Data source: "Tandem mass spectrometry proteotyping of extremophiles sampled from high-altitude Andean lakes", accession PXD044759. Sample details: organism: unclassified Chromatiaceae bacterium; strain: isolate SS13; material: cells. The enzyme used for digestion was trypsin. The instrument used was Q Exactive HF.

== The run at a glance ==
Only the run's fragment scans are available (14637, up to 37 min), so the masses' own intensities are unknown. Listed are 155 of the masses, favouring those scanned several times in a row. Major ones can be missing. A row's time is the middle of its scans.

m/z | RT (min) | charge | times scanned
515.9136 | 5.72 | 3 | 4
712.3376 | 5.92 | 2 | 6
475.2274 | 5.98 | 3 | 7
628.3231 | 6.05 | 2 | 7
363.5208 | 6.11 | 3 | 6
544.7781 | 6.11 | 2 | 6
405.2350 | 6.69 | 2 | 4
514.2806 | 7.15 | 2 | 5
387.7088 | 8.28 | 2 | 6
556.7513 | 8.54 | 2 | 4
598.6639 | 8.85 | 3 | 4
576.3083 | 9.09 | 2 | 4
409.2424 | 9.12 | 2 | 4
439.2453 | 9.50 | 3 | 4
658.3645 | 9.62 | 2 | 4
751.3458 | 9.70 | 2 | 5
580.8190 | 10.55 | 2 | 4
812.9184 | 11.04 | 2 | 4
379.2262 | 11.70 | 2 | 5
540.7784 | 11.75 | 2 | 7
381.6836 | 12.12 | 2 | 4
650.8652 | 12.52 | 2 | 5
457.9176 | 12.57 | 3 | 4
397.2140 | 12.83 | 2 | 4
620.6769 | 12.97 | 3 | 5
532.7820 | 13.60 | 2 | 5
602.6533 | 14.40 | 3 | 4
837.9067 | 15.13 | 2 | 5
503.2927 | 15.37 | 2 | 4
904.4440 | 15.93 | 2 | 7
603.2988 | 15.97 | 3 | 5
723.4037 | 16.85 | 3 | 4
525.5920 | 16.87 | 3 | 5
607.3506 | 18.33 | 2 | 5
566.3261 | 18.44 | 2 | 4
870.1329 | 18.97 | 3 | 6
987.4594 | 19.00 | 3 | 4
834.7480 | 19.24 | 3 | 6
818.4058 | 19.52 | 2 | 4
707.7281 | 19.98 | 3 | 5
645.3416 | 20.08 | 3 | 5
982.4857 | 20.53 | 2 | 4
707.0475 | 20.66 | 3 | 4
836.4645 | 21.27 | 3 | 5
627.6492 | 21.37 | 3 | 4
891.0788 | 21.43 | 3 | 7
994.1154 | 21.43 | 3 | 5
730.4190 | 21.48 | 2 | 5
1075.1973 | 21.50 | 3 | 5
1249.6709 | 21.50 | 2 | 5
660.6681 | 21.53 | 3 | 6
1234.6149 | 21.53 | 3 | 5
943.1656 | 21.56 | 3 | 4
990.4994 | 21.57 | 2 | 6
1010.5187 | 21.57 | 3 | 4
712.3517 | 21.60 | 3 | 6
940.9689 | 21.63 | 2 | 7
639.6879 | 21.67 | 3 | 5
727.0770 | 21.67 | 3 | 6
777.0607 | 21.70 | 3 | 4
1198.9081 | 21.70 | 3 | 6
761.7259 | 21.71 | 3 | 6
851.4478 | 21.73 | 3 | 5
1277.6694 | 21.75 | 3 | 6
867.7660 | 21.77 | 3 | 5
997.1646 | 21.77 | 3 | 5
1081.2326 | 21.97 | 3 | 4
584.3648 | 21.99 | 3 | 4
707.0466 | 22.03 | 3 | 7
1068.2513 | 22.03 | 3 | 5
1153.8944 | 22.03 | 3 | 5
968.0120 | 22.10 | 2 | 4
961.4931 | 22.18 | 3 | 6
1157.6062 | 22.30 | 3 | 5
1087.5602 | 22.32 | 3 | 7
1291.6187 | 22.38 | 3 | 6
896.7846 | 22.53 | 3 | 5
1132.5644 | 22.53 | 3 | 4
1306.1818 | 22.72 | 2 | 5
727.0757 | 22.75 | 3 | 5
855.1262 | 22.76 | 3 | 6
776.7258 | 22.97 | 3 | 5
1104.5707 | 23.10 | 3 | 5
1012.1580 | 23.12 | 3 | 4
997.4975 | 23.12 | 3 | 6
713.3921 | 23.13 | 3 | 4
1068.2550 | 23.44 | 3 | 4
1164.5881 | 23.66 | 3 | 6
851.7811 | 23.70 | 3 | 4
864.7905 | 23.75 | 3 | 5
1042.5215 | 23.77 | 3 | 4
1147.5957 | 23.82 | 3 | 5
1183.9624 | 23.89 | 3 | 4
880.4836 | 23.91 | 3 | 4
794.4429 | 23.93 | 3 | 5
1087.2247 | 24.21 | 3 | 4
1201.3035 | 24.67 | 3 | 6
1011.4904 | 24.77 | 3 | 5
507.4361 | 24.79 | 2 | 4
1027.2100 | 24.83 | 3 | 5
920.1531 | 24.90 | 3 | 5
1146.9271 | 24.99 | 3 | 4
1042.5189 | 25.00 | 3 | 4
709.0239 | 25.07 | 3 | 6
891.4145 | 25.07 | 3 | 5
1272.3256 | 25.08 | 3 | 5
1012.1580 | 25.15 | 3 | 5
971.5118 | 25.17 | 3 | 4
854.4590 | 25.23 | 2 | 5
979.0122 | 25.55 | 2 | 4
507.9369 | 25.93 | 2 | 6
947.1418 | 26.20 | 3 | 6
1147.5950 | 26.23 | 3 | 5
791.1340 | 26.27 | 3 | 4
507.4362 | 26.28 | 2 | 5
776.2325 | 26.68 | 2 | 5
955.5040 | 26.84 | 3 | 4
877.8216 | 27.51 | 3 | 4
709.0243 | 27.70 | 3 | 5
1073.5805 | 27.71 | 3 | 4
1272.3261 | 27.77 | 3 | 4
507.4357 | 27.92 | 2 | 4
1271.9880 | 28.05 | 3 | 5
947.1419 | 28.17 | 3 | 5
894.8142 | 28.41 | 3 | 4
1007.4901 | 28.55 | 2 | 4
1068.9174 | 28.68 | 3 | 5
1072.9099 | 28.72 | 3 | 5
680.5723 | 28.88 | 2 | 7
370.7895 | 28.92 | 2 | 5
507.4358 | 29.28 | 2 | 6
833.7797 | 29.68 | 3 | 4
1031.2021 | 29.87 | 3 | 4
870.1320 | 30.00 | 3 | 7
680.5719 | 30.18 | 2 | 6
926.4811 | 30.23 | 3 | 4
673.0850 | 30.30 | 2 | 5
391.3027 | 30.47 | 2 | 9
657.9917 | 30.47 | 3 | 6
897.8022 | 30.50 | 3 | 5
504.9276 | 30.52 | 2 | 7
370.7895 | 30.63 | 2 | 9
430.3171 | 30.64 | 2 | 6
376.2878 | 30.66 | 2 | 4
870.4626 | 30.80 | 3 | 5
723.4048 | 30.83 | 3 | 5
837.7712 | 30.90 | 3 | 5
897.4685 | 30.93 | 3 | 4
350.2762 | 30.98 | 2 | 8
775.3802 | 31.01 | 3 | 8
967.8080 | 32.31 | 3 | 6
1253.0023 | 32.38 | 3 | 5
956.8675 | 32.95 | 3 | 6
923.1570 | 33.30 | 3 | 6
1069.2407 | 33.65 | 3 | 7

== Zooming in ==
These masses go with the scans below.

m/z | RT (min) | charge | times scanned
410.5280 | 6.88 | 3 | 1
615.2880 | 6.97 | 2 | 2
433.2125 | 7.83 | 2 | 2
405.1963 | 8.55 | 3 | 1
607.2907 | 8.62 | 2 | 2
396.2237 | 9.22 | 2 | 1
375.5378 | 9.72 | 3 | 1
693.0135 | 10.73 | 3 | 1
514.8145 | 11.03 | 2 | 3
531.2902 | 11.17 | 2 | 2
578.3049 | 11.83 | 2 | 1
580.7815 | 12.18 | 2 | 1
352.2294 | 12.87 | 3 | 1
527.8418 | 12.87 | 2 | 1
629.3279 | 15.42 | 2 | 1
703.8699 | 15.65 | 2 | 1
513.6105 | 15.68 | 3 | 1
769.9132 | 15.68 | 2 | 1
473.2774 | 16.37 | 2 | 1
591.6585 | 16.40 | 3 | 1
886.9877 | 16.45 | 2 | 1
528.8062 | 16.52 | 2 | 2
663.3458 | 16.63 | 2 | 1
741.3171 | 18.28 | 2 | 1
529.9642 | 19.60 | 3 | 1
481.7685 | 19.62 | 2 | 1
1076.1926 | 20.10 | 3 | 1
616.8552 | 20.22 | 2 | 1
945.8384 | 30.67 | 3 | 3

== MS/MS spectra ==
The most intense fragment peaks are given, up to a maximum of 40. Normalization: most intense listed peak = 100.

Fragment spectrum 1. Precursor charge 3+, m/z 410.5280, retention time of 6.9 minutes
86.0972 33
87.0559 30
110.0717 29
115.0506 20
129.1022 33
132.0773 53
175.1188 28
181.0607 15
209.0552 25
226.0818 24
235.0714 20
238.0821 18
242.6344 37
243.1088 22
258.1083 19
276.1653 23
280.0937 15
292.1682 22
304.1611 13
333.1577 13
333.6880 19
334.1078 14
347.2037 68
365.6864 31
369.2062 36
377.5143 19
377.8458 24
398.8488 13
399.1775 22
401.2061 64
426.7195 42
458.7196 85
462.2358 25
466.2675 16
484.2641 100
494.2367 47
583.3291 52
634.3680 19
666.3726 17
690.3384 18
Annotation:
m/z 175.1188: y1
m/z 276.1653: y2
m/z 347.2037: y3
m/z 484.2641: y4
m/z 242.6344: y4(2+)
m/z 583.3291: y5
m/z 292.1682: y5(2+)
m/z 365.6864: y6(2+)
m/z 401.2061: y7(2+)
m/z 458.7196: y8(2+)
m/z 494.2367: y9(2+)
m/z 243.1088: b2
m/z 333.6880: y6-CH4SO(2+)
m/z 369.2062: y7-CH4SO(2+)
m/z 426.7195: y8-CH4SO(2+)
m/z 462.2358: y9-CH4SO(2+)
m/z 226.0818: b2-NH3
m/z 87.0559: a1
m/z 258.1083: int(ADA)
m/z 334.1078: int(DAM[+15.9949])
m/z 110.0717: imm H
Sequence: NQADAM[+15.9949]VHATR (confidence 0.99)

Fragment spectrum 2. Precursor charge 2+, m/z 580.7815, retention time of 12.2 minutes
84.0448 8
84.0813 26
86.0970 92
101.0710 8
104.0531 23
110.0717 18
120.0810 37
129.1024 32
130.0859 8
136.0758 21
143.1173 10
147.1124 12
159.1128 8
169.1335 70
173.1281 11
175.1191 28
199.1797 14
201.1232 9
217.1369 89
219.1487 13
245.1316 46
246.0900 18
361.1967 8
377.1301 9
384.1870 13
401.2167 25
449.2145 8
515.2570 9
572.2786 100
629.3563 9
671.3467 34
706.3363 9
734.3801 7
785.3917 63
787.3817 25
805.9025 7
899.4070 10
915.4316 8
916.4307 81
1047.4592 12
Annotation:
m/z 175.1191: y1
m/z 401.2167: y3
m/z 515.2570: y4
m/z 572.2786: y5
m/z 671.3467: y6
m/z 785.3917: y7
m/z 916.4307: y8
m/z 245.1316: b2
m/z 384.1870: y3-NH3
m/z 899.4070: y8-NH3
m/z 217.1369: a2
m/z 246.0900: int(MN)
m/z 377.1301: int(MMN)
m/z 84.0448: imm E-H2O
m/z 86.0970: imm L/I
m/z 104.0531: imm M
Sequence: IMMNVGNPER (confidence 0.99)

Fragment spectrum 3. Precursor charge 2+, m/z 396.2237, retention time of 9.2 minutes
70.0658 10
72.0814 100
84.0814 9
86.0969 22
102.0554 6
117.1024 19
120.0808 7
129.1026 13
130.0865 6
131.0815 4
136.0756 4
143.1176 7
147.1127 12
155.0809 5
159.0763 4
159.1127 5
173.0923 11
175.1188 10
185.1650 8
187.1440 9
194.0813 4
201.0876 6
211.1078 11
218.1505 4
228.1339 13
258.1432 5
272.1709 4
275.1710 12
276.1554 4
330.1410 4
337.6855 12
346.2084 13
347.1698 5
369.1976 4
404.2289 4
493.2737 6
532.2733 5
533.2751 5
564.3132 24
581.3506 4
Annotation:
m/z 147.1127: y1
m/z 218.1505: y2
m/z 275.1710: y3
m/z 346.2084: y4
m/z 493.2737: y5
m/z 564.3132: y6
m/z 228.1339: b2
m/z 129.1026: y1-H2O
m/z 130.0865: y1-NH3
m/z 258.1432: y3-NH3
m/z 211.1078: b2-NH3
m/z 347.1698: int(QAF)
m/z 72.0814: imm V
m/z 84.0814: imm K-NH3
m/z 120.0808: imm F
Sequence: VQAFAGAK (confidence 0.99)

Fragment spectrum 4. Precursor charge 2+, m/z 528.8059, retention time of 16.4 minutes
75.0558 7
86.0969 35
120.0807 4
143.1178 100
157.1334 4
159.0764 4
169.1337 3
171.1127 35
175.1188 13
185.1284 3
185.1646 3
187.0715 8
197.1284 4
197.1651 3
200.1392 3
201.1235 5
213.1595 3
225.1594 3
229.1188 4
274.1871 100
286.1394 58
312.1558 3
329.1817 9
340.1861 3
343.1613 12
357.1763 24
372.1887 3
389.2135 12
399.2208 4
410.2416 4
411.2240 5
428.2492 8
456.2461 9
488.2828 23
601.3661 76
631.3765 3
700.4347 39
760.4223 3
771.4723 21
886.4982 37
Annotation:
m/z 175.1188: y1
m/z 274.1871: y2
m/z 389.2135: y3
m/z 488.2828: y4
m/z 601.3661: y5
m/z 700.4347: y6
m/z 771.4723: y7
m/z 886.4982: y8
m/z 171.1127: b2
m/z 286.1394: b3
m/z 357.1763: b4
m/z 456.2461: b5
m/z 372.1887: y3-NH3
m/z 143.1178: a2
m/z 329.1817: a4
m/z 428.2492: a5
m/z 159.0764: int(DA-CO)
m/z 185.1646: int(VL-CO)
m/z 187.0715: int(DA)
m/z 201.1235: int(ID-CO)
m/z 213.1595: int(VL)
m/z 229.1188: int(ID)
m/z 399.2208: int(IDAV)
m/z 86.0969: imm L/I
Sequence: GIDAVLVDVR (confidence 0.99)

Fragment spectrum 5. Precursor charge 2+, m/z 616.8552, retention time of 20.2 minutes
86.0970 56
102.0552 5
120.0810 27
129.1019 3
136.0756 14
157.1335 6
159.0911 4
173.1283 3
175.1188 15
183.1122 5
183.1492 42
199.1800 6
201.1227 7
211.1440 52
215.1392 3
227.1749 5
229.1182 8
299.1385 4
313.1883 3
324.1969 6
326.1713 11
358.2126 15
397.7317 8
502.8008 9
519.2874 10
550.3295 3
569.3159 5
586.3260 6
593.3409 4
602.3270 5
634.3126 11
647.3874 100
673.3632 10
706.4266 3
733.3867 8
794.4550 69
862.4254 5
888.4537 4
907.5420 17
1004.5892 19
Annotation:
m/z 175.1188: y1
m/z 550.3295: y4
m/z 647.3874: y5
m/z 324.1969: y5(2+)
m/z 794.4550: y6
m/z 397.7317: y6(2+)
m/z 907.5420: y7
m/z 1004.5892: y8
m/z 502.8008: y8(2+)
m/z 229.1182: b2
m/z 326.1713: b3
m/z 586.3260: b5
m/z 201.1227: a2
m/z 183.1492: int(PL-CO)
m/z 211.1440: int(PL)
m/z 358.2126: int(PLF)
m/z 86.0970: imm L/I
m/z 120.0810: imm F
m/z 136.0756: imm Y
Sequence: LDPLFPVLYR (confidence 0.99)

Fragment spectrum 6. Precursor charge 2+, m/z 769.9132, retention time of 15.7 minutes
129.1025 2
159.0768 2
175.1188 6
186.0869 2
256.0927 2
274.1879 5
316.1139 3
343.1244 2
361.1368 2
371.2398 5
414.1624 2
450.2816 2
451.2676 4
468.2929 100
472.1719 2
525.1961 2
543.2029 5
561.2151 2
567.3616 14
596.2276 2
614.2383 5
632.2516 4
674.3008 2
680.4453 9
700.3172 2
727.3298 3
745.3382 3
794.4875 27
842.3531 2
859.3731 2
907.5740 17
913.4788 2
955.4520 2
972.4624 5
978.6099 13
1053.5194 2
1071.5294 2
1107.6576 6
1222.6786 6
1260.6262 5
Annotation:
m/z 175.1188: y1
m/z 274.1879: y2
m/z 371.2398: y3
m/z 468.2929: y4
m/z 567.3616: y5
m/z 680.4453: y6
m/z 794.4875: y7
m/z 907.5740: y8
m/z 978.6099: y9
m/z 1107.6576: y10
m/z 1222.6786: y11
m/z 159.0768: b2
m/z 561.2151: b6
m/z 632.2516: b7
m/z 745.3382: b8
m/z 859.3731: b9
m/z 972.4624: b10
m/z 1071.5294: b11
m/z 450.2816: y4-H2O
m/z 451.2676: y4-NH3
m/z 414.1624: b5-H2O
m/z 543.2029: b6-H2O
m/z 614.2383: b7-H2O
m/z 727.3298: b8-H2O
m/z 842.3531: b9-NH3
m/z 1053.5194: b11-H2O
m/z 316.1139: int(DEA)
m/z 361.1368: int(SGTD)
Sequence: ASGTDEAINLVPPVR (confidence 0.99)

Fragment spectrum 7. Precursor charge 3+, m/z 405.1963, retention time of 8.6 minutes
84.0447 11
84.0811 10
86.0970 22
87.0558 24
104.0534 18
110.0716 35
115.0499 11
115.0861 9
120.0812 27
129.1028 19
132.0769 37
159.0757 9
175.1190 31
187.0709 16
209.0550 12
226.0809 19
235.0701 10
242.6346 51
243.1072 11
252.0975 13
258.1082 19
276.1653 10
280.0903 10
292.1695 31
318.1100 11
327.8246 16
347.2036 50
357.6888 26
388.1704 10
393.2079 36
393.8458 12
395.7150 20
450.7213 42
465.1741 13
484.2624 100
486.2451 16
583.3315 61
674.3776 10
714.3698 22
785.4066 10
Compared with scan 1, this peptide measures about 16.00 Da lighter. Recurring here: scan 1's b2, y1, y2, y3, y4, y4(2+), y5 and y5(2+). Shifted by that mass, divided by the ion's charge: scan 1's y6(2+) to 357.6888, y7(2+) to 393.2079, y8(2+) to 450.7213, y9(2+) to 486.2451.
Annotation:
m/z 175.1190: y1
m/z 276.1653: y2
m/z 347.2036: y3
m/z 484.2624: y4
m/z 242.6346: y4(2+)
m/z 583.3315: y5
m/z 292.1695: y5(2+)
m/z 714.3698: y6
m/z 357.6888: y6(2+)
m/z 785.4066: y7
m/z 393.2079: y7(2+)
m/z 450.7213: y8(2+)
m/z 486.2451: y9(2+)
m/z 243.1072: b2
m/z 226.0809: b2-NH3
m/z 87.0558: a1
m/z 159.0757: int(AD-CO)
m/z 187.0709: int(AD)
m/z 258.1082: int(ADA)
m/z 318.1100: int(DAM)
m/z 84.0447: imm Q-NH3
m/z 104.0534: imm M
m/z 110.0716: imm H
Sequence: NQADAMVHATR (confidence 0.99)

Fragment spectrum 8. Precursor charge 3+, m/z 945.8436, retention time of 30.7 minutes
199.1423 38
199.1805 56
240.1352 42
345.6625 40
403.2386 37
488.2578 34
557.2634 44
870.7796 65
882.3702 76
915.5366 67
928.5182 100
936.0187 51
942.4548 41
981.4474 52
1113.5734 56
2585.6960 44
Annotation: no assignments
Sequence: unknown

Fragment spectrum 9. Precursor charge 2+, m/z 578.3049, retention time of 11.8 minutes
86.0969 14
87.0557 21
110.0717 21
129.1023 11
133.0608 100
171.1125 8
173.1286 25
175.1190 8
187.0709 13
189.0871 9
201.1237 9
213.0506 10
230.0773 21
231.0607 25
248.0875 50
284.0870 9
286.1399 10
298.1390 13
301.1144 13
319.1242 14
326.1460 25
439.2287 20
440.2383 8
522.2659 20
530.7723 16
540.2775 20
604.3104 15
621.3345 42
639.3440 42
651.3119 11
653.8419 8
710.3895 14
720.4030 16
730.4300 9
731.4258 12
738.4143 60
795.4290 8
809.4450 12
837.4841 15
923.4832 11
Annotation:
m/z 133.0608: y1
m/z 248.0875: y2
m/z 319.1242: y3
m/z 189.0871: b2
m/z 326.1460: b3
m/z 439.2287: b4
m/z 540.2775: b5
m/z 639.3440: b6
m/z 738.4143: b7
m/z 837.4841: b8
m/z 230.0773: y2-H2O
m/z 231.0607: y2-NH3
m/z 301.1144: y3-H2O
m/z 522.2659: b5-H2O
m/z 621.3345: b6-H2O
m/z 720.4030: b7-H2O
m/z 171.1125: int(VA)
m/z 173.1286: int(TV-CO)
m/z 187.0709: int(AD)
m/z 201.1237: int(TV)
m/z 286.1399: int(VAD)
m/z 86.0969: imm L/I
m/z 87.0557: imm N
m/z 110.0717: imm H
Sequence: TSHITVVVADN (confidence 0.99)

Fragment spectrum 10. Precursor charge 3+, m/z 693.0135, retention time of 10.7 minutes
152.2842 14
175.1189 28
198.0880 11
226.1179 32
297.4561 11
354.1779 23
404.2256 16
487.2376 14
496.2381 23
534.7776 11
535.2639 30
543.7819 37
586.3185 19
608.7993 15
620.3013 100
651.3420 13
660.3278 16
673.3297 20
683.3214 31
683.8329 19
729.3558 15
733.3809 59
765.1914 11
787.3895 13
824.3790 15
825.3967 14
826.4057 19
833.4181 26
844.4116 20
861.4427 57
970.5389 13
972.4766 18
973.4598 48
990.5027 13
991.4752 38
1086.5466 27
Annotation:
m/z 175.1189: y1
m/z 404.2256: y4
m/z 620.3013: y6
m/z 733.3809: y7
m/z 861.4427: y8
m/z 1086.5466: y10
m/z 543.7819: y10(2+)
m/z 833.4181: b7
m/z 991.4752: b9
m/z 496.2381: b9(2+)
m/z 608.7993: b11(2+)
m/z 844.4116: y8-NH3
m/z 972.4766: y9-NH3
m/z 534.7776: y10-H2O(2+)
m/z 535.2639: y10-NH3(2+)
m/z 973.4598: b9-H2O
m/z 487.2376: b9-H2O(2+)
m/z 226.1179: int(PQ)
m/z 354.1779: int(PQQ)
Sequence: VSLHMHQGTPQQISEAASR (confidence 0.90)

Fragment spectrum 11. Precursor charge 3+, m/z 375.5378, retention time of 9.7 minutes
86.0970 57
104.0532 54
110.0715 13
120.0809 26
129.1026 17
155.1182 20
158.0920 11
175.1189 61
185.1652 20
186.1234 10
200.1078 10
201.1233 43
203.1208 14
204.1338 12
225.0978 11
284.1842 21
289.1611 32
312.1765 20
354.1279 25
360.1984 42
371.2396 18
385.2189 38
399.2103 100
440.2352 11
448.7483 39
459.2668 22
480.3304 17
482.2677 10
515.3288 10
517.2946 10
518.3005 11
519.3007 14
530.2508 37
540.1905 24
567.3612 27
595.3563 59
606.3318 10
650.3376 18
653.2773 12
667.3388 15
Annotation:
m/z 175.1189: y1
m/z 312.1765: y2
m/z 399.2103: y3
m/z 200.1078: y3(2+)
m/z 530.2508: y4
m/z 448.7483: y7(2+)
m/z 385.2189: b3
m/z 482.2677: b4
m/z 595.3563: b5
m/z 158.0920: y1-NH3
m/z 440.2352: y7-NH3(2+)
m/z 201.1233: a2
m/z 567.3612: a5
m/z 225.0978: int(SH)
m/z 480.3304: int(IRPL)
m/z 86.0970: imm L/I
m/z 104.0532: imm M
m/z 110.0715: imm H
Sequence: DIRPLMSHR (confidence 0.99)

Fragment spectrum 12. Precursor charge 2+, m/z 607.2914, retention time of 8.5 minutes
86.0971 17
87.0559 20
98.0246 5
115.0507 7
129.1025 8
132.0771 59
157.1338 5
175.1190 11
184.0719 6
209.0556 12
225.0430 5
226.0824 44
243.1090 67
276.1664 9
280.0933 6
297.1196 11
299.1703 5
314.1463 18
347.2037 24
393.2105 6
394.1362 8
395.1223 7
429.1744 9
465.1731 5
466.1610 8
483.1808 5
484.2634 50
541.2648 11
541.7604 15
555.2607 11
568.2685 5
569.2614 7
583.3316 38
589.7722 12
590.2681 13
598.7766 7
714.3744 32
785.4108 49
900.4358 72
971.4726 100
The same neutral mass as scan 7, at another charge and at about the same time. Recurring here: scan 7's y1, y2, y3, y4, y5, y6, y7 and y7(2+).
Annotation:
m/z 175.1190: y1
m/z 276.1664: y2
m/z 347.2037: y3
m/z 484.2634: y4
m/z 583.3316: y5
m/z 714.3744: y6
m/z 785.4108: y7
m/z 393.2105: y7(2+)
m/z 900.4358: y8
m/z 971.4726: y9
m/z 243.1090: b2
m/z 314.1463: b3
m/z 429.1744: b4
m/z 541.2648: y10-H2O(2+)
m/z 541.7604: y10-NH3(2+)
m/z 226.0824: b2-NH3
m/z 297.1196: b3-NH3
m/z 483.1808: b5-NH3
m/z 87.0559: a1
m/z 598.7766: precursor-NH3(2+)
Sequence: NQADAMVHATR (confidence 0.99)

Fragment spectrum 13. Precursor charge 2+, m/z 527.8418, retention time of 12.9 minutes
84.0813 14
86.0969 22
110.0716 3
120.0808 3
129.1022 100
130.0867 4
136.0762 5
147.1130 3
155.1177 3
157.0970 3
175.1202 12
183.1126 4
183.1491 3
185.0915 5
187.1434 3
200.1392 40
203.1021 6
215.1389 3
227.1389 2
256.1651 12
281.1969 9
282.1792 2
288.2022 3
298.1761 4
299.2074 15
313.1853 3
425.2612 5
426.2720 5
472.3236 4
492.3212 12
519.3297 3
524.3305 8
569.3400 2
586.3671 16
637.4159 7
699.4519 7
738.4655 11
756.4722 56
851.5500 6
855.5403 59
Annotation:
m/z 175.1202: y1
m/z 288.2022: y2
m/z 472.3236: y4
m/z 586.3671: y5
m/z 699.4519: y6
m/z 756.4722: y7
m/z 855.5403: y8
m/z 492.3212: y9(2+)
m/z 200.1392: b2
m/z 299.2074: b3
m/z 569.3400: y5-NH3
m/z 183.1126: b2-NH3
m/z 281.1969: b3-H2O
m/z 282.1792: b3-NH3
m/z 519.3297: precursor-NH3(2+)
m/z 129.1022: int(VG-CO)
m/z 157.0970: int(VG)
m/z 84.0813: imm K-NH3
m/z 86.0969: imm L/I
Sequence: AKVGINALLR (confidence 0.99)

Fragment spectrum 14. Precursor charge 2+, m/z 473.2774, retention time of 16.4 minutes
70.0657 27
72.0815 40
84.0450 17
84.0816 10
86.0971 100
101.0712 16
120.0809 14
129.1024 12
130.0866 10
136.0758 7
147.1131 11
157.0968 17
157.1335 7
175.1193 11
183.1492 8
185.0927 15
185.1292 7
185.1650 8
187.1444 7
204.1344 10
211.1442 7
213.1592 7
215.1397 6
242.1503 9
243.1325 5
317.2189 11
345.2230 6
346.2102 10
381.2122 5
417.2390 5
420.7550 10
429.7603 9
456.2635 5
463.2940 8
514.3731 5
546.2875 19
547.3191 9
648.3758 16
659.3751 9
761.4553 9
Annotation:
m/z 147.1131: y1
m/z 204.1344: y2
m/z 317.2189: y3
m/z 648.3758: y6
m/z 761.4553: y7
m/z 429.7603: y8(2+)
m/z 185.0927: b2
m/z 129.1024: y1-H2O
m/z 130.0866: y1-NH3
m/z 420.7550: y8-H2O(2+)
m/z 381.2122: b4-H2O
m/z 157.0968: a2
m/z 183.1492: int(PL-CO)
m/z 185.1650: int(VL-CO)
m/z 187.1444: int(LT-CO)
m/z 211.1442: int(PL)
m/z 213.1592: int(VL)
m/z 215.1397: int(LT)
m/z 70.0657: imm P
m/z 72.0815: imm V
m/z 84.0816: imm K-NH3
m/z 86.0971: imm L/I
Sequence: SPLTMVLGK (confidence 0.95)

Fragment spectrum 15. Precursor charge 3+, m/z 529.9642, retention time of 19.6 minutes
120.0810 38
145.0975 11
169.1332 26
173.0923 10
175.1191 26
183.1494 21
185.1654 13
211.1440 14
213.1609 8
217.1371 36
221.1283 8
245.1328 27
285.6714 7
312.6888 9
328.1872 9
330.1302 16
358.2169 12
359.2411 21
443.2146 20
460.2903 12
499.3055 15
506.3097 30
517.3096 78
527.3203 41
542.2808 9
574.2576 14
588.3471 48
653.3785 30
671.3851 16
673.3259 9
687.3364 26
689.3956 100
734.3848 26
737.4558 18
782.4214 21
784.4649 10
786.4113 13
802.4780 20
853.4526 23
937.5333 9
Annotation:
m/z 175.1191: y1
m/z 359.2411: y3
m/z 460.2903: y4
m/z 517.3096: y5
m/z 588.3471: y6
m/z 689.3956: y7
m/z 802.4780: y8
m/z 245.1328: b2
m/z 358.2169: b3
m/z 687.3364: b6
m/z 786.4113: b7
m/z 499.3055: y5-H2O
m/z 285.6714: y6-H2O(2+)
m/z 671.3851: y7-H2O
m/z 784.4649: y8-H2O
m/z 217.1371: a2
m/z 145.0975: int(TA-CO)
m/z 173.0923: int(TA)
m/z 185.1654: int(LV-CO)
m/z 213.1609: int(LV)
m/z 328.1872: int(LVD)
m/z 330.1302: int(VDD)
m/z 443.2146: int(LVDD)
Sequence: IMLVDDVITAGTAIR (confidence 0.99)

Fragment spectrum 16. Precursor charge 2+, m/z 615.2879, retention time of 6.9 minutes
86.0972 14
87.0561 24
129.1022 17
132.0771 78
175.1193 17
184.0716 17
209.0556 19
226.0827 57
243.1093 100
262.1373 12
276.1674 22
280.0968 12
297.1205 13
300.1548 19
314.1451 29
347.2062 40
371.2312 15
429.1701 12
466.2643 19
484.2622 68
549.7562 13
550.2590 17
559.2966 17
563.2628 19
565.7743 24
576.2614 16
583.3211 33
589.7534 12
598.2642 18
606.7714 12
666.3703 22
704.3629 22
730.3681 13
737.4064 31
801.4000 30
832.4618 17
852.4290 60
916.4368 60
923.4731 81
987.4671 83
The same neutral mass as scan 1, in a different charge state and at about the same time. The peaks in common include scan 1's b2, y1, y2, y3, y4 and y5.
Annotation:
m/z 175.1193: y1
m/z 276.1674: y2
m/z 347.2062: y3
m/z 484.2622: y4
m/z 583.3211: y5
m/z 730.3681: y6
m/z 801.4000: y7
m/z 916.4368: y8
m/z 987.4671: y9
m/z 243.1093: b2
m/z 314.1451: b3
m/z 429.1701: b4
m/z 666.3703: y6-CH4SO
m/z 737.4064: y7-CH4SO
m/z 852.4290: y8-CH4SO
m/z 923.4731: y9-CH4SO
m/z 549.7562: y10-NH3(2+)
m/z 226.0827: b2-NH3
m/z 297.1205: b3-NH3
m/z 87.0561: a1
m/z 606.7714: precursor-NH3(2+)
m/z 550.2590: y10-NH3(2+)+i
Sequence: NQADAM[+15.9949]VHATR (confidence 0.99)

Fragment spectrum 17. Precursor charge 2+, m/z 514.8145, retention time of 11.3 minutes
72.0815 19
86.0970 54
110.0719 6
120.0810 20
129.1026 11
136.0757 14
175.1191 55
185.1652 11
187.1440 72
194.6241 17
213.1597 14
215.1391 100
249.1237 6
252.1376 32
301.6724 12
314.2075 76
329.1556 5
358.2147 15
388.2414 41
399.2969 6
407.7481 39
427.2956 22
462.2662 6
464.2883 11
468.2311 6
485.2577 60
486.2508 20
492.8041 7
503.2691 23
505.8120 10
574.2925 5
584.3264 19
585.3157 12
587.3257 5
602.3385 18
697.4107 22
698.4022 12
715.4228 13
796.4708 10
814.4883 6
Annotation:
m/z 175.1191: y1
m/z 388.2414: y3
m/z 503.2691: y4
m/z 252.1376: y4(2+)
m/z 602.3385: y5
m/z 301.6724: y5(2+)
m/z 715.4228: y6
m/z 358.2147: y6(2+)
m/z 814.4883: y7
m/z 407.7481: y7(2+)
m/z 464.2883: y8(2+)
m/z 215.1391: b2
m/z 314.2075: b3
m/z 427.2956: b4
m/z 698.4022: b7
m/z 485.2577: y4-H2O
m/z 584.3264: y5-H2O
m/z 585.3157: y5-NH3
m/z 697.4107: y6-H2O
m/z 187.1440: a2
m/z 399.2969: a4
m/z 505.8120: precursor-H2O(2+)
m/z 185.1652: int(LV-CO)
m/z 213.1597: int(LV)
m/z 329.1556: int(DGR)
m/z 72.0815: imm V
m/z 86.0970: imm L/I
Sequence: TLVLVDGRR (confidence 0.99)

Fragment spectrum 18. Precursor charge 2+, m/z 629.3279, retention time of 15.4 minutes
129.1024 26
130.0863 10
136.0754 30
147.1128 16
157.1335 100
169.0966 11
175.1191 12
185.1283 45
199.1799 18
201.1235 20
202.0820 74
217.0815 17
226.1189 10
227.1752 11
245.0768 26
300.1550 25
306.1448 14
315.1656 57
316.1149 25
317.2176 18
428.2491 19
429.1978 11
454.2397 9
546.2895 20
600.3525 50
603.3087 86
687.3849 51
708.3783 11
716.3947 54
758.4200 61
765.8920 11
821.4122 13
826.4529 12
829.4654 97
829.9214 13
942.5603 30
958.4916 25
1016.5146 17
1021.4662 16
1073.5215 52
Annotation:
m/z 147.1128: y1
m/z 317.2176: y3
m/z 600.3525: y5
m/z 687.3849: y6
m/z 758.4200: y7
m/z 829.4654: y8
m/z 958.4916: y9
m/z 1073.5215: y10
m/z 185.1283: b2
m/z 300.1550: b3
m/z 429.1978: b4
m/z 129.1024: y1-H2O
m/z 130.0863: y1-NH3
m/z 157.1335: a2
m/z 217.0815: int(DE-CO)
m/z 245.0768: int(DE)
m/z 316.1149: int(DEA)
Sequence: ALDEAASPWGIK (confidence 0.99)

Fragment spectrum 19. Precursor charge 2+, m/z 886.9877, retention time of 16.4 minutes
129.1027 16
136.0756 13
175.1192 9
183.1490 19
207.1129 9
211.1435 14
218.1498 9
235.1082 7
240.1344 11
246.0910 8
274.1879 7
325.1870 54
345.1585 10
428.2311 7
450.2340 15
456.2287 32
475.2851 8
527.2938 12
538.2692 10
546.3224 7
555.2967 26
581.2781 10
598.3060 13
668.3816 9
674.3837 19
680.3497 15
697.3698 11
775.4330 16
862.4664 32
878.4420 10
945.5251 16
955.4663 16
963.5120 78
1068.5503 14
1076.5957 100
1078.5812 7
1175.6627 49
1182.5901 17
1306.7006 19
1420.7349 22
Annotation:
m/z 218.1498: y2
m/z 475.2851: y5
m/z 546.3224: y6
m/z 674.3837: y8
m/z 775.4330: y9
m/z 862.4664: y10
m/z 963.5120: y11
m/z 1076.5957: y12
m/z 1175.6627: y13
m/z 1306.7006: y14
m/z 1420.7349: y15
m/z 240.1344: b3
m/z 598.3060: b6
m/z 697.3698: b7
m/z 129.1027: y1-H2O
m/z 450.2340: b5-NH3
m/z 581.2781: b6-NH3
m/z 680.3497: b7-NH3
m/z 183.1490: int(PL-CO)
m/z 211.1435: int(PL)
m/z 246.0910: int(NM)
m/z 325.1870: int(PLN)
m/z 345.1585: int(NMV)
m/z 456.2287: int(PLNM)
m/z 555.2967: int(PLNMV)
m/z 668.3816: int(PLNMVI)
Sequence: AAPLNMVITSTGAASAVAK (confidence 0.65); alternatively AAPLNMVLTSTGAASAVAK (confidence 0.20)
The I/L forms fit the peaks equally well.

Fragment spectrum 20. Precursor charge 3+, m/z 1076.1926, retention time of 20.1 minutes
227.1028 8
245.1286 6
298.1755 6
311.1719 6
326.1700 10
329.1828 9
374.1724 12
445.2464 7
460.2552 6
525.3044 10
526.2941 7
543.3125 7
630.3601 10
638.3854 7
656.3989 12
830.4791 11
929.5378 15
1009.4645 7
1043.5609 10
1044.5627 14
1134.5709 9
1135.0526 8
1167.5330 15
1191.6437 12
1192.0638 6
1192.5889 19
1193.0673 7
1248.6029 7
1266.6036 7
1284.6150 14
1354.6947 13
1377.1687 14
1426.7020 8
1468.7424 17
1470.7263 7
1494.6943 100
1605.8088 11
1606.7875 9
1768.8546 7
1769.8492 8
Annotation:
m/z 460.2552: y4
m/z 630.3601: y6
m/z 830.4791: y8
m/z 929.5378: y9
m/z 1044.5627: y10
m/z 1191.6437: y11
m/z 1354.6947: y12
m/z 1468.7424: y13
m/z 1605.8088: y14
m/z 1768.8546: y15
m/z 1134.5709: y20(2+)
m/z 1192.0638: y21(2+)
m/z 1248.6029: y22(2+)
m/z 1377.1687: y25(2+)
m/z 1426.7020: y26(2+)
m/z 245.1286: b2
m/z 374.1724: b3
m/z 1009.4645: b18-NH3(2+)
m/z 326.1700: int(PEV)
m/z 1769.8492: y15+i
Sequence: FPEVN[+0.9840]AAIDGDDIVYHNYFDVSIAVSTPR at M+1 (confidence 0.50); alternatively FPEVNAAIDGDDIVYHNYFDVSIAVSTPR at M+2 (confidence 0.35)
Either deamidation, or the instrument picked a heavier isotope.

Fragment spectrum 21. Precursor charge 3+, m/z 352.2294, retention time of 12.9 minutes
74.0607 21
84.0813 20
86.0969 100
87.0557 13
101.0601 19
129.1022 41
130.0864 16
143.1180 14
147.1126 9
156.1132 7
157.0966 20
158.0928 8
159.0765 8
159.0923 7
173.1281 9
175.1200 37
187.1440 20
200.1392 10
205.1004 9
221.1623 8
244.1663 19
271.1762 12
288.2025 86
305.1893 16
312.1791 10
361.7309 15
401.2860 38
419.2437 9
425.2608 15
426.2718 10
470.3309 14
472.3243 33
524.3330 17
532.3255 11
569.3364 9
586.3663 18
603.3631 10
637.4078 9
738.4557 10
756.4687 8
Same neutral mass as scan 13, in a different charge state and at about the same time. Recurring here: scan 13's b2, y1, y2, y4, y5 and y7.
Annotation:
m/z 175.1200: y1
m/z 288.2025: y2
m/z 401.2860: y3
m/z 472.3243: y4
m/z 586.3663: y5
m/z 756.4687: y7
m/z 200.1392: b2
m/z 158.0928: y1-NH3
m/z 271.1762: y2-NH3
m/z 569.3364: y5-NH3
m/z 129.1022: int(VG-CO)
m/z 157.0966: int(VG)
m/z 84.0813: imm K-NH3
m/z 86.0969: imm L/I
m/z 87.0557: imm N
Sequence: AKVGINALLR (confidence 0.98)

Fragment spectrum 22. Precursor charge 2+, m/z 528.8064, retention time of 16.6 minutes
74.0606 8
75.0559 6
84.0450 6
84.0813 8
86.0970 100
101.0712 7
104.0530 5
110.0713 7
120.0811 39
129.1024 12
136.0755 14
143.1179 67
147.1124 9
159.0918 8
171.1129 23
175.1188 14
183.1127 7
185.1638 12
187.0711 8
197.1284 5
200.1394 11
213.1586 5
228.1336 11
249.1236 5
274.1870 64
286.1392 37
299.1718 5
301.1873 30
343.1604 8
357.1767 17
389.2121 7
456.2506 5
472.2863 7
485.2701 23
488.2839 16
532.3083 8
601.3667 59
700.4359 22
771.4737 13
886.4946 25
Same precursor as scan 4 and at about the same time. Recurring here: that scan's y1, y2, y3, y4, y5, y6, y7 and y8.
Annotation:
m/z 175.1188: y1
m/z 274.1870: y2
m/z 389.2121: y3
m/z 488.2839: y4
m/z 601.3667: y5
m/z 301.1873: y5(2+)
m/z 700.4359: y6
m/z 771.4737: y7
m/z 886.4946: y8
m/z 171.1129: b2
m/z 286.1392: b3
m/z 357.1767: b4
m/z 143.1179: a2
m/z 185.1638: int(VL-CO)
m/z 187.0711: int(DA)
m/z 213.1586: int(VL)
m/z 86.0970: imm L/I
Sequence: GIDAVLVDVR (confidence 0.99)

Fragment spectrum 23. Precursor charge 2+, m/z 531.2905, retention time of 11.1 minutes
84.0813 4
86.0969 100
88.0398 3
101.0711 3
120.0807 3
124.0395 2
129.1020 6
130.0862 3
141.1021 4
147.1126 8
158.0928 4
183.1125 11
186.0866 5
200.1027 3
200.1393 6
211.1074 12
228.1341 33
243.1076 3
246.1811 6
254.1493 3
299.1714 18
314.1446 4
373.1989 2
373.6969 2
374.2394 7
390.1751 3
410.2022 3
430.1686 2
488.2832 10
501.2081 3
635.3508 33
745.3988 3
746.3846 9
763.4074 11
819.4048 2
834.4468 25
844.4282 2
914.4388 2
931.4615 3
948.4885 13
Annotation:
m/z 147.1126: y1
m/z 246.1811: y2
m/z 374.2394: y4
m/z 488.2832: y5
m/z 635.3508: y6
m/z 763.4074: y7
m/z 834.4468: y8
m/z 948.4885: y9
m/z 228.1341: b2
m/z 299.1714: b3
m/z 129.1020: y1-H2O
m/z 130.0862: y1-NH3
m/z 746.3846: y7-NH3
m/z 373.6969: y7-NH3(2+)
m/z 931.4615: y9-NH3
m/z 211.1074: b2-NH3
m/z 410.2022: b4-NH3
m/z 200.1393: a2
m/z 158.0928: int(NA-CO)
m/z 186.0866: int(NA)
m/z 200.1027: int(AQ)
m/z 243.1076: int(NGA)
m/z 314.1446: int(NAQ)
m/z 390.1751: int(QFN)
m/z 84.0813: imm K-NH3
m/z 86.0969: imm L/I
m/z 101.0711: imm Q
m/z 120.0807: imm F
Sequence: INAQFNGAVK (confidence 0.99)

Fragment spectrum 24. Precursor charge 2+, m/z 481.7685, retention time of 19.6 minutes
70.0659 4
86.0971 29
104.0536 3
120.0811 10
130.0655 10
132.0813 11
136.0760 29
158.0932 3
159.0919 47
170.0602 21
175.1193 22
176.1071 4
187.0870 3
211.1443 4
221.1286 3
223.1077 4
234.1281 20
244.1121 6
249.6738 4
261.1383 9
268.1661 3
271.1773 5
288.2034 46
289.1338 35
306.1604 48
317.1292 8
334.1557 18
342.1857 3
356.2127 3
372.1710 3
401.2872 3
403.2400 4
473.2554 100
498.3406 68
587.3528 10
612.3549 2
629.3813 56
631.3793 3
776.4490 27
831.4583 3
Annotation:
m/z 175.1193: y1
m/z 288.2034: y2
m/z 401.2872: y3
m/z 498.3406: y4
m/z 249.6738: y4(2+)
m/z 629.3813: y5
m/z 776.4490: y6
m/z 334.1557: b2
m/z 158.0932: y1-NH3
m/z 271.1773: y2-NH3
m/z 612.3549: y5-NH3
m/z 306.1604: a2
m/z 473.2554: precursor-NH3(2+)
m/z 211.1443: int(PL)
m/z 342.1857: int(MPL)
m/z 70.0659: imm P
m/z 86.0971: imm L/I
m/z 104.0536: imm M
m/z 120.0811: imm F
m/z 159.0919: imm W
Sequence: WFMPLLR (confidence 0.99)

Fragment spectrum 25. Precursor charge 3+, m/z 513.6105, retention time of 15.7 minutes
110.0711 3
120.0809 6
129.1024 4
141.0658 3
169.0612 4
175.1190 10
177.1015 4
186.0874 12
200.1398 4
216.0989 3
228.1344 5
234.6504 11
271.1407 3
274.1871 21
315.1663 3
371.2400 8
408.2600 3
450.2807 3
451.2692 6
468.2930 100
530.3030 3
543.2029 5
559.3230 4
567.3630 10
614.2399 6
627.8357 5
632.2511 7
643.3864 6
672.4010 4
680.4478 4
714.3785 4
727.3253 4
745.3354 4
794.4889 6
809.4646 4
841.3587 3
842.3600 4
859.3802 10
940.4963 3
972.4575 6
Same neutral mass as scan 6, at another charge and at about the same time. Shared peaks include scan 6's b10, y1, y2, y3, y4, y5, y6 and y7.
Annotation:
m/z 175.1190: y1
m/z 274.1871: y2
m/z 371.2400: y3
m/z 468.2930: y4
m/z 234.6504: y4(2+)
m/z 567.3630: y5
m/z 680.4478: y6
m/z 794.4889: y7
m/z 216.0989: b3
m/z 632.2511: b7
m/z 745.3354: b8
m/z 859.3802: b9
m/z 972.4575: b10
m/z 450.2807: y4-H2O
m/z 451.2692: y4-NH3
m/z 141.0658: b2-H2O
m/z 543.2029: b6-H2O
m/z 614.2399: b7-H2O
m/z 727.3253: b8-H2O
m/z 842.3600: b9-NH3
m/z 200.1398: int(IN-CO)
m/z 228.1344: int(IN)
Sequence: ASGTDEAINLVPPVR (confidence 0.99)

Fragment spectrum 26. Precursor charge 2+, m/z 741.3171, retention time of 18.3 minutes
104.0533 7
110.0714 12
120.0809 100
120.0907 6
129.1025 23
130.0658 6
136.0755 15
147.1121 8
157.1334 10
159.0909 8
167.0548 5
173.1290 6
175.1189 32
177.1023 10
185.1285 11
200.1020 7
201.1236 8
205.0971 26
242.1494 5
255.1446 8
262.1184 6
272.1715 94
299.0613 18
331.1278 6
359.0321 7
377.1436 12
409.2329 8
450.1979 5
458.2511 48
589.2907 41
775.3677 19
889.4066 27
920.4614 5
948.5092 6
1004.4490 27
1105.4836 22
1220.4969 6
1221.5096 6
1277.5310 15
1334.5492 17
Annotation:
m/z 175.1189: y1
m/z 272.1715: y2
m/z 458.2511: y3
m/z 589.2907: y4
m/z 775.3677: y5
m/z 889.4066: y6
m/z 1004.4490: y7
m/z 1105.4836: y8
m/z 1220.4969: y9
m/z 1277.5310: y10
m/z 1334.5492: y11
m/z 205.0971: b2
m/z 262.1184: b3
m/z 377.1436: b4
m/z 255.1446: y2-NH3
m/z 177.1023: a2
m/z 104.0533: imm M
m/z 120.0809: imm F
m/z 159.0909: imm W
m/z 1221.5096: y9+i
Sequence: FGGDTDNWMWPR (confidence 0.99)

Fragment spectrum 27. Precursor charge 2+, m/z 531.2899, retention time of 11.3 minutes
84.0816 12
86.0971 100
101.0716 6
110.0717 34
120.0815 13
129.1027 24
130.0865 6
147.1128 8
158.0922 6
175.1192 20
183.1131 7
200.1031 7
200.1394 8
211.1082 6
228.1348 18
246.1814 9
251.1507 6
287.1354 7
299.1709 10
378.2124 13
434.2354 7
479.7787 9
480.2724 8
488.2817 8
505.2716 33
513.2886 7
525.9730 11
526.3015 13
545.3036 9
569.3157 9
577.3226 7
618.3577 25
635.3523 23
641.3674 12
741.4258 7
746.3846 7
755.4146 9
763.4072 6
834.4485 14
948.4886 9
Same precursor as scan 23 and at about the same time. The peaks in common include scan 23's b3, y1, y2, y5, y6, y7, y8 and y9.
Annotation:
m/z 147.1128: y1
m/z 246.1814: y2
m/z 488.2817: y5
m/z 635.3523: y6
m/z 763.4072: y7
m/z 834.4485: y8
m/z 948.4886: y9
m/z 228.1348: b2
m/z 299.1709: b3
m/z 129.1027: y1-H2O
m/z 130.0865: y1-NH3
m/z 746.3846: y7-NH3
m/z 211.1082: b2-NH3
m/z 200.1394: a2
m/z 200.1031: int(AQ)
m/z 84.0816: imm K-NH3
m/z 86.0971: imm L/I
m/z 101.0716: imm Q
m/z 120.0815: imm F
Sequence: INAQFNGAVK (confidence 0.99)

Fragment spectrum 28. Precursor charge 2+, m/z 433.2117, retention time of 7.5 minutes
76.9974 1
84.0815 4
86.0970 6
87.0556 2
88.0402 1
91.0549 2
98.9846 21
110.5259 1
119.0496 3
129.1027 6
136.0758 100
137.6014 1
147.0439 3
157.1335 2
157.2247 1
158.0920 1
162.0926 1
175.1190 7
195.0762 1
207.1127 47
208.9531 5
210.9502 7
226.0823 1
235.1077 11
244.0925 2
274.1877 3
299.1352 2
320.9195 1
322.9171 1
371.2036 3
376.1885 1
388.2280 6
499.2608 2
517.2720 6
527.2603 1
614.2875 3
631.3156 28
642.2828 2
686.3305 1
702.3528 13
Annotation:
m/z 175.1190: y1
m/z 274.1877: y2
m/z 388.2280: y3
m/z 517.2720: y4
m/z 631.3156: y5
m/z 702.3528: y6
m/z 235.1077: b2
m/z 158.0920: y1-NH3
m/z 371.2036: y3-NH3
m/z 499.2608: y4-H2O
m/z 614.2875: y5-NH3
m/z 207.1127: a2
m/z 226.0823: int(NE-H2O)
m/z 244.0925: int(NE)
m/z 87.0556: imm N
m/z 136.0758: imm Y
Sequence: YANENVR (confidence 0.99)

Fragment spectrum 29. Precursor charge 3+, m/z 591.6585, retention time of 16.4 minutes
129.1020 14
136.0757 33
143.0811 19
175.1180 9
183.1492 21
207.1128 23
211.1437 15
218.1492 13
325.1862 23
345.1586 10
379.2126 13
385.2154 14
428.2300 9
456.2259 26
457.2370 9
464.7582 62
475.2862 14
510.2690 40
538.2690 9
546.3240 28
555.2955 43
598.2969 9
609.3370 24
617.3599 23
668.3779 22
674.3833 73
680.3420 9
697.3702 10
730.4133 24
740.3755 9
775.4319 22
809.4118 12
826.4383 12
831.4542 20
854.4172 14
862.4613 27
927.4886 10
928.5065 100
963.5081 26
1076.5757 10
Annotation:
m/z 218.1492: y2
m/z 475.2862: y5
m/z 546.3240: y6
m/z 617.3599: y7
m/z 674.3833: y8
m/z 775.4319: y9
m/z 862.4613: y10
m/z 963.5081: y11
m/z 143.0811: b2
m/z 598.2969: b6
m/z 697.3702: b7
m/z 129.1020: y1-H2O
m/z 379.2126: y9-H2O(2+)
m/z 680.3420: b7-NH3
m/z 325.1862: int(PLN)
m/z 345.1586: int(NMV)
m/z 456.2259: int(PLNM)
m/z 555.2955: int(PLNMV)
m/z 668.3779: int(PLNMVI)
Sequence: AAPLNMVITSTGAASAVAK (confidence 0.75); alternatively AAPLNMVLTSTGAASAVAK (confidence 0.25)
The I/L forms fit the peaks equally well.

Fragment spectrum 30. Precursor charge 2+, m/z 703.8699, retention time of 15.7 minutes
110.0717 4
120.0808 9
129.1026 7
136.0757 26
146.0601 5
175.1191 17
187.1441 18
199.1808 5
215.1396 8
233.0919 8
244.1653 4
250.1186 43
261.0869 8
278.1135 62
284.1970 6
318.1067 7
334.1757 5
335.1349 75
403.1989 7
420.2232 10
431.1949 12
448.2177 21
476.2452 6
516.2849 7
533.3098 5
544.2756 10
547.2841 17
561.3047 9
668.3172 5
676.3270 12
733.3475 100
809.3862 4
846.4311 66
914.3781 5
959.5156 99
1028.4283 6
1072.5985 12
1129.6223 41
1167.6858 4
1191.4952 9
Annotation:
m/z 175.1191: y1
m/z 476.2452: y4
m/z 547.2841: y5
m/z 676.3270: y6
m/z 733.3475: y7
m/z 846.4311: y8
m/z 959.5156: y9
m/z 1072.5985: y10
m/z 1129.6223: y11
m/z 278.1135: b2
m/z 335.1349: b3
m/z 448.2177: b4
m/z 561.3047: b5
m/z 261.0869: b2-NH3
m/z 318.1067: b3-NH3
m/z 431.1949: b4-NH3
m/z 544.2756: b5-NH3
m/z 250.1186: a2
m/z 420.2232: a4
m/z 533.3098: a5
m/z 284.1970: int(GIL)
m/z 334.1757: int(YGI)
m/z 136.0757: imm Y
Sequence: NYGILIGEATAER (confidence 0.99)

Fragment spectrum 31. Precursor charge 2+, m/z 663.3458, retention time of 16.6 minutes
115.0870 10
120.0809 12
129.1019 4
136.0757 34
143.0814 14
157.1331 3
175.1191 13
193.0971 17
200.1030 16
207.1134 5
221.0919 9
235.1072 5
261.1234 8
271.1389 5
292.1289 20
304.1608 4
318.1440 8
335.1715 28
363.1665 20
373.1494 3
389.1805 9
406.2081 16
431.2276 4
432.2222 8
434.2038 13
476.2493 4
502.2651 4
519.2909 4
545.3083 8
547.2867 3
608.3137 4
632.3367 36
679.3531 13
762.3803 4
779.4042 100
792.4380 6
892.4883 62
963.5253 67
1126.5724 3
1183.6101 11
Annotation:
m/z 175.1191: y1
m/z 304.1608: y2
m/z 432.2222: y3
m/z 545.3083: y4
m/z 632.3367: y5
m/z 779.4042: y6
m/z 892.4883: y7
m/z 963.5253: y8
m/z 1183.6101: y10
m/z 143.0814: b2
m/z 200.1030: b3
m/z 363.1665: b4
m/z 434.2038: b5
m/z 547.2867: b6
m/z 762.3803: y6-NH3
m/z 115.0870: a2
m/z 335.1715: a4
m/z 406.2081: a5
m/z 519.2909: a6
m/z 193.0971: int(GY-CO)
m/z 207.1134: int(YA-CO)
m/z 221.0919: int(GY)
m/z 235.1072: int(YA)
m/z 292.1289: int(AGY)
m/z 476.2493: int(FSLQ)
m/z 120.0809: imm F
m/z 136.0757: imm Y
Sequence: AAGYAIFSLQER (confidence 0.99)

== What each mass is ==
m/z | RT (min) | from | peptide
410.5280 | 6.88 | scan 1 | NQADAM[+15.9949]VHATR
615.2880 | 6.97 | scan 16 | NQADAM[+15.9949]VHATR
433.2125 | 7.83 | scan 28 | YANENVR
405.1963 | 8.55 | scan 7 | NQADAMVHATR
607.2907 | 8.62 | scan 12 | NQADAMVHATR
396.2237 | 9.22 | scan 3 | VQAFAGAK
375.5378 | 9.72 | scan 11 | DIRPLMSHR
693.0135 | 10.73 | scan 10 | VSLHMHQGTPQQISEAASR
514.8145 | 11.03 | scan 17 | TLVLVDGRR
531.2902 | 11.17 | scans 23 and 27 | INAQFNGAVK
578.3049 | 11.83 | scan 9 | TSHITVVVADN
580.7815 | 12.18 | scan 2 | IMMNVGNPER
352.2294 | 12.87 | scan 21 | AKVGINALLR
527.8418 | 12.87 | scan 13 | AKVGINALLR
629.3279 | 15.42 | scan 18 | ALDEAASPWGIK
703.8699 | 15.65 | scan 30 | NYGILIGEATAER
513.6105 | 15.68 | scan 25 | ASGTDEAINLVPPVR
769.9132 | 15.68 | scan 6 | ASGTDEAINLVPPVR
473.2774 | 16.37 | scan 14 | SPLTMVLGK
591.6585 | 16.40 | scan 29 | AAPLNMVITSTGAASAVAK (I or L uncertain)
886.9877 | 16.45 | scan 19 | AAPLNMVITSTGAASAVAK (I or L uncertain)
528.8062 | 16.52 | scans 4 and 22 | GIDAVLVDVR
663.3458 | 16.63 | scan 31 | AAGYAIFSLQER
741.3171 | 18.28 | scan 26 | FGGDTDNWMWPR
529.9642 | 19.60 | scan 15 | IMLVDDVITAGTAIR
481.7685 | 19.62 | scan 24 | WFMPLLR
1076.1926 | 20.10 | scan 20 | FPEVN[+0.9840]AAIDGDDIVYHNYFDVSIAVSTPR at M+1 (uncertain)
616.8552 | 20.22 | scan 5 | LDPLFPVLYR
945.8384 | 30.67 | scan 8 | unlabelled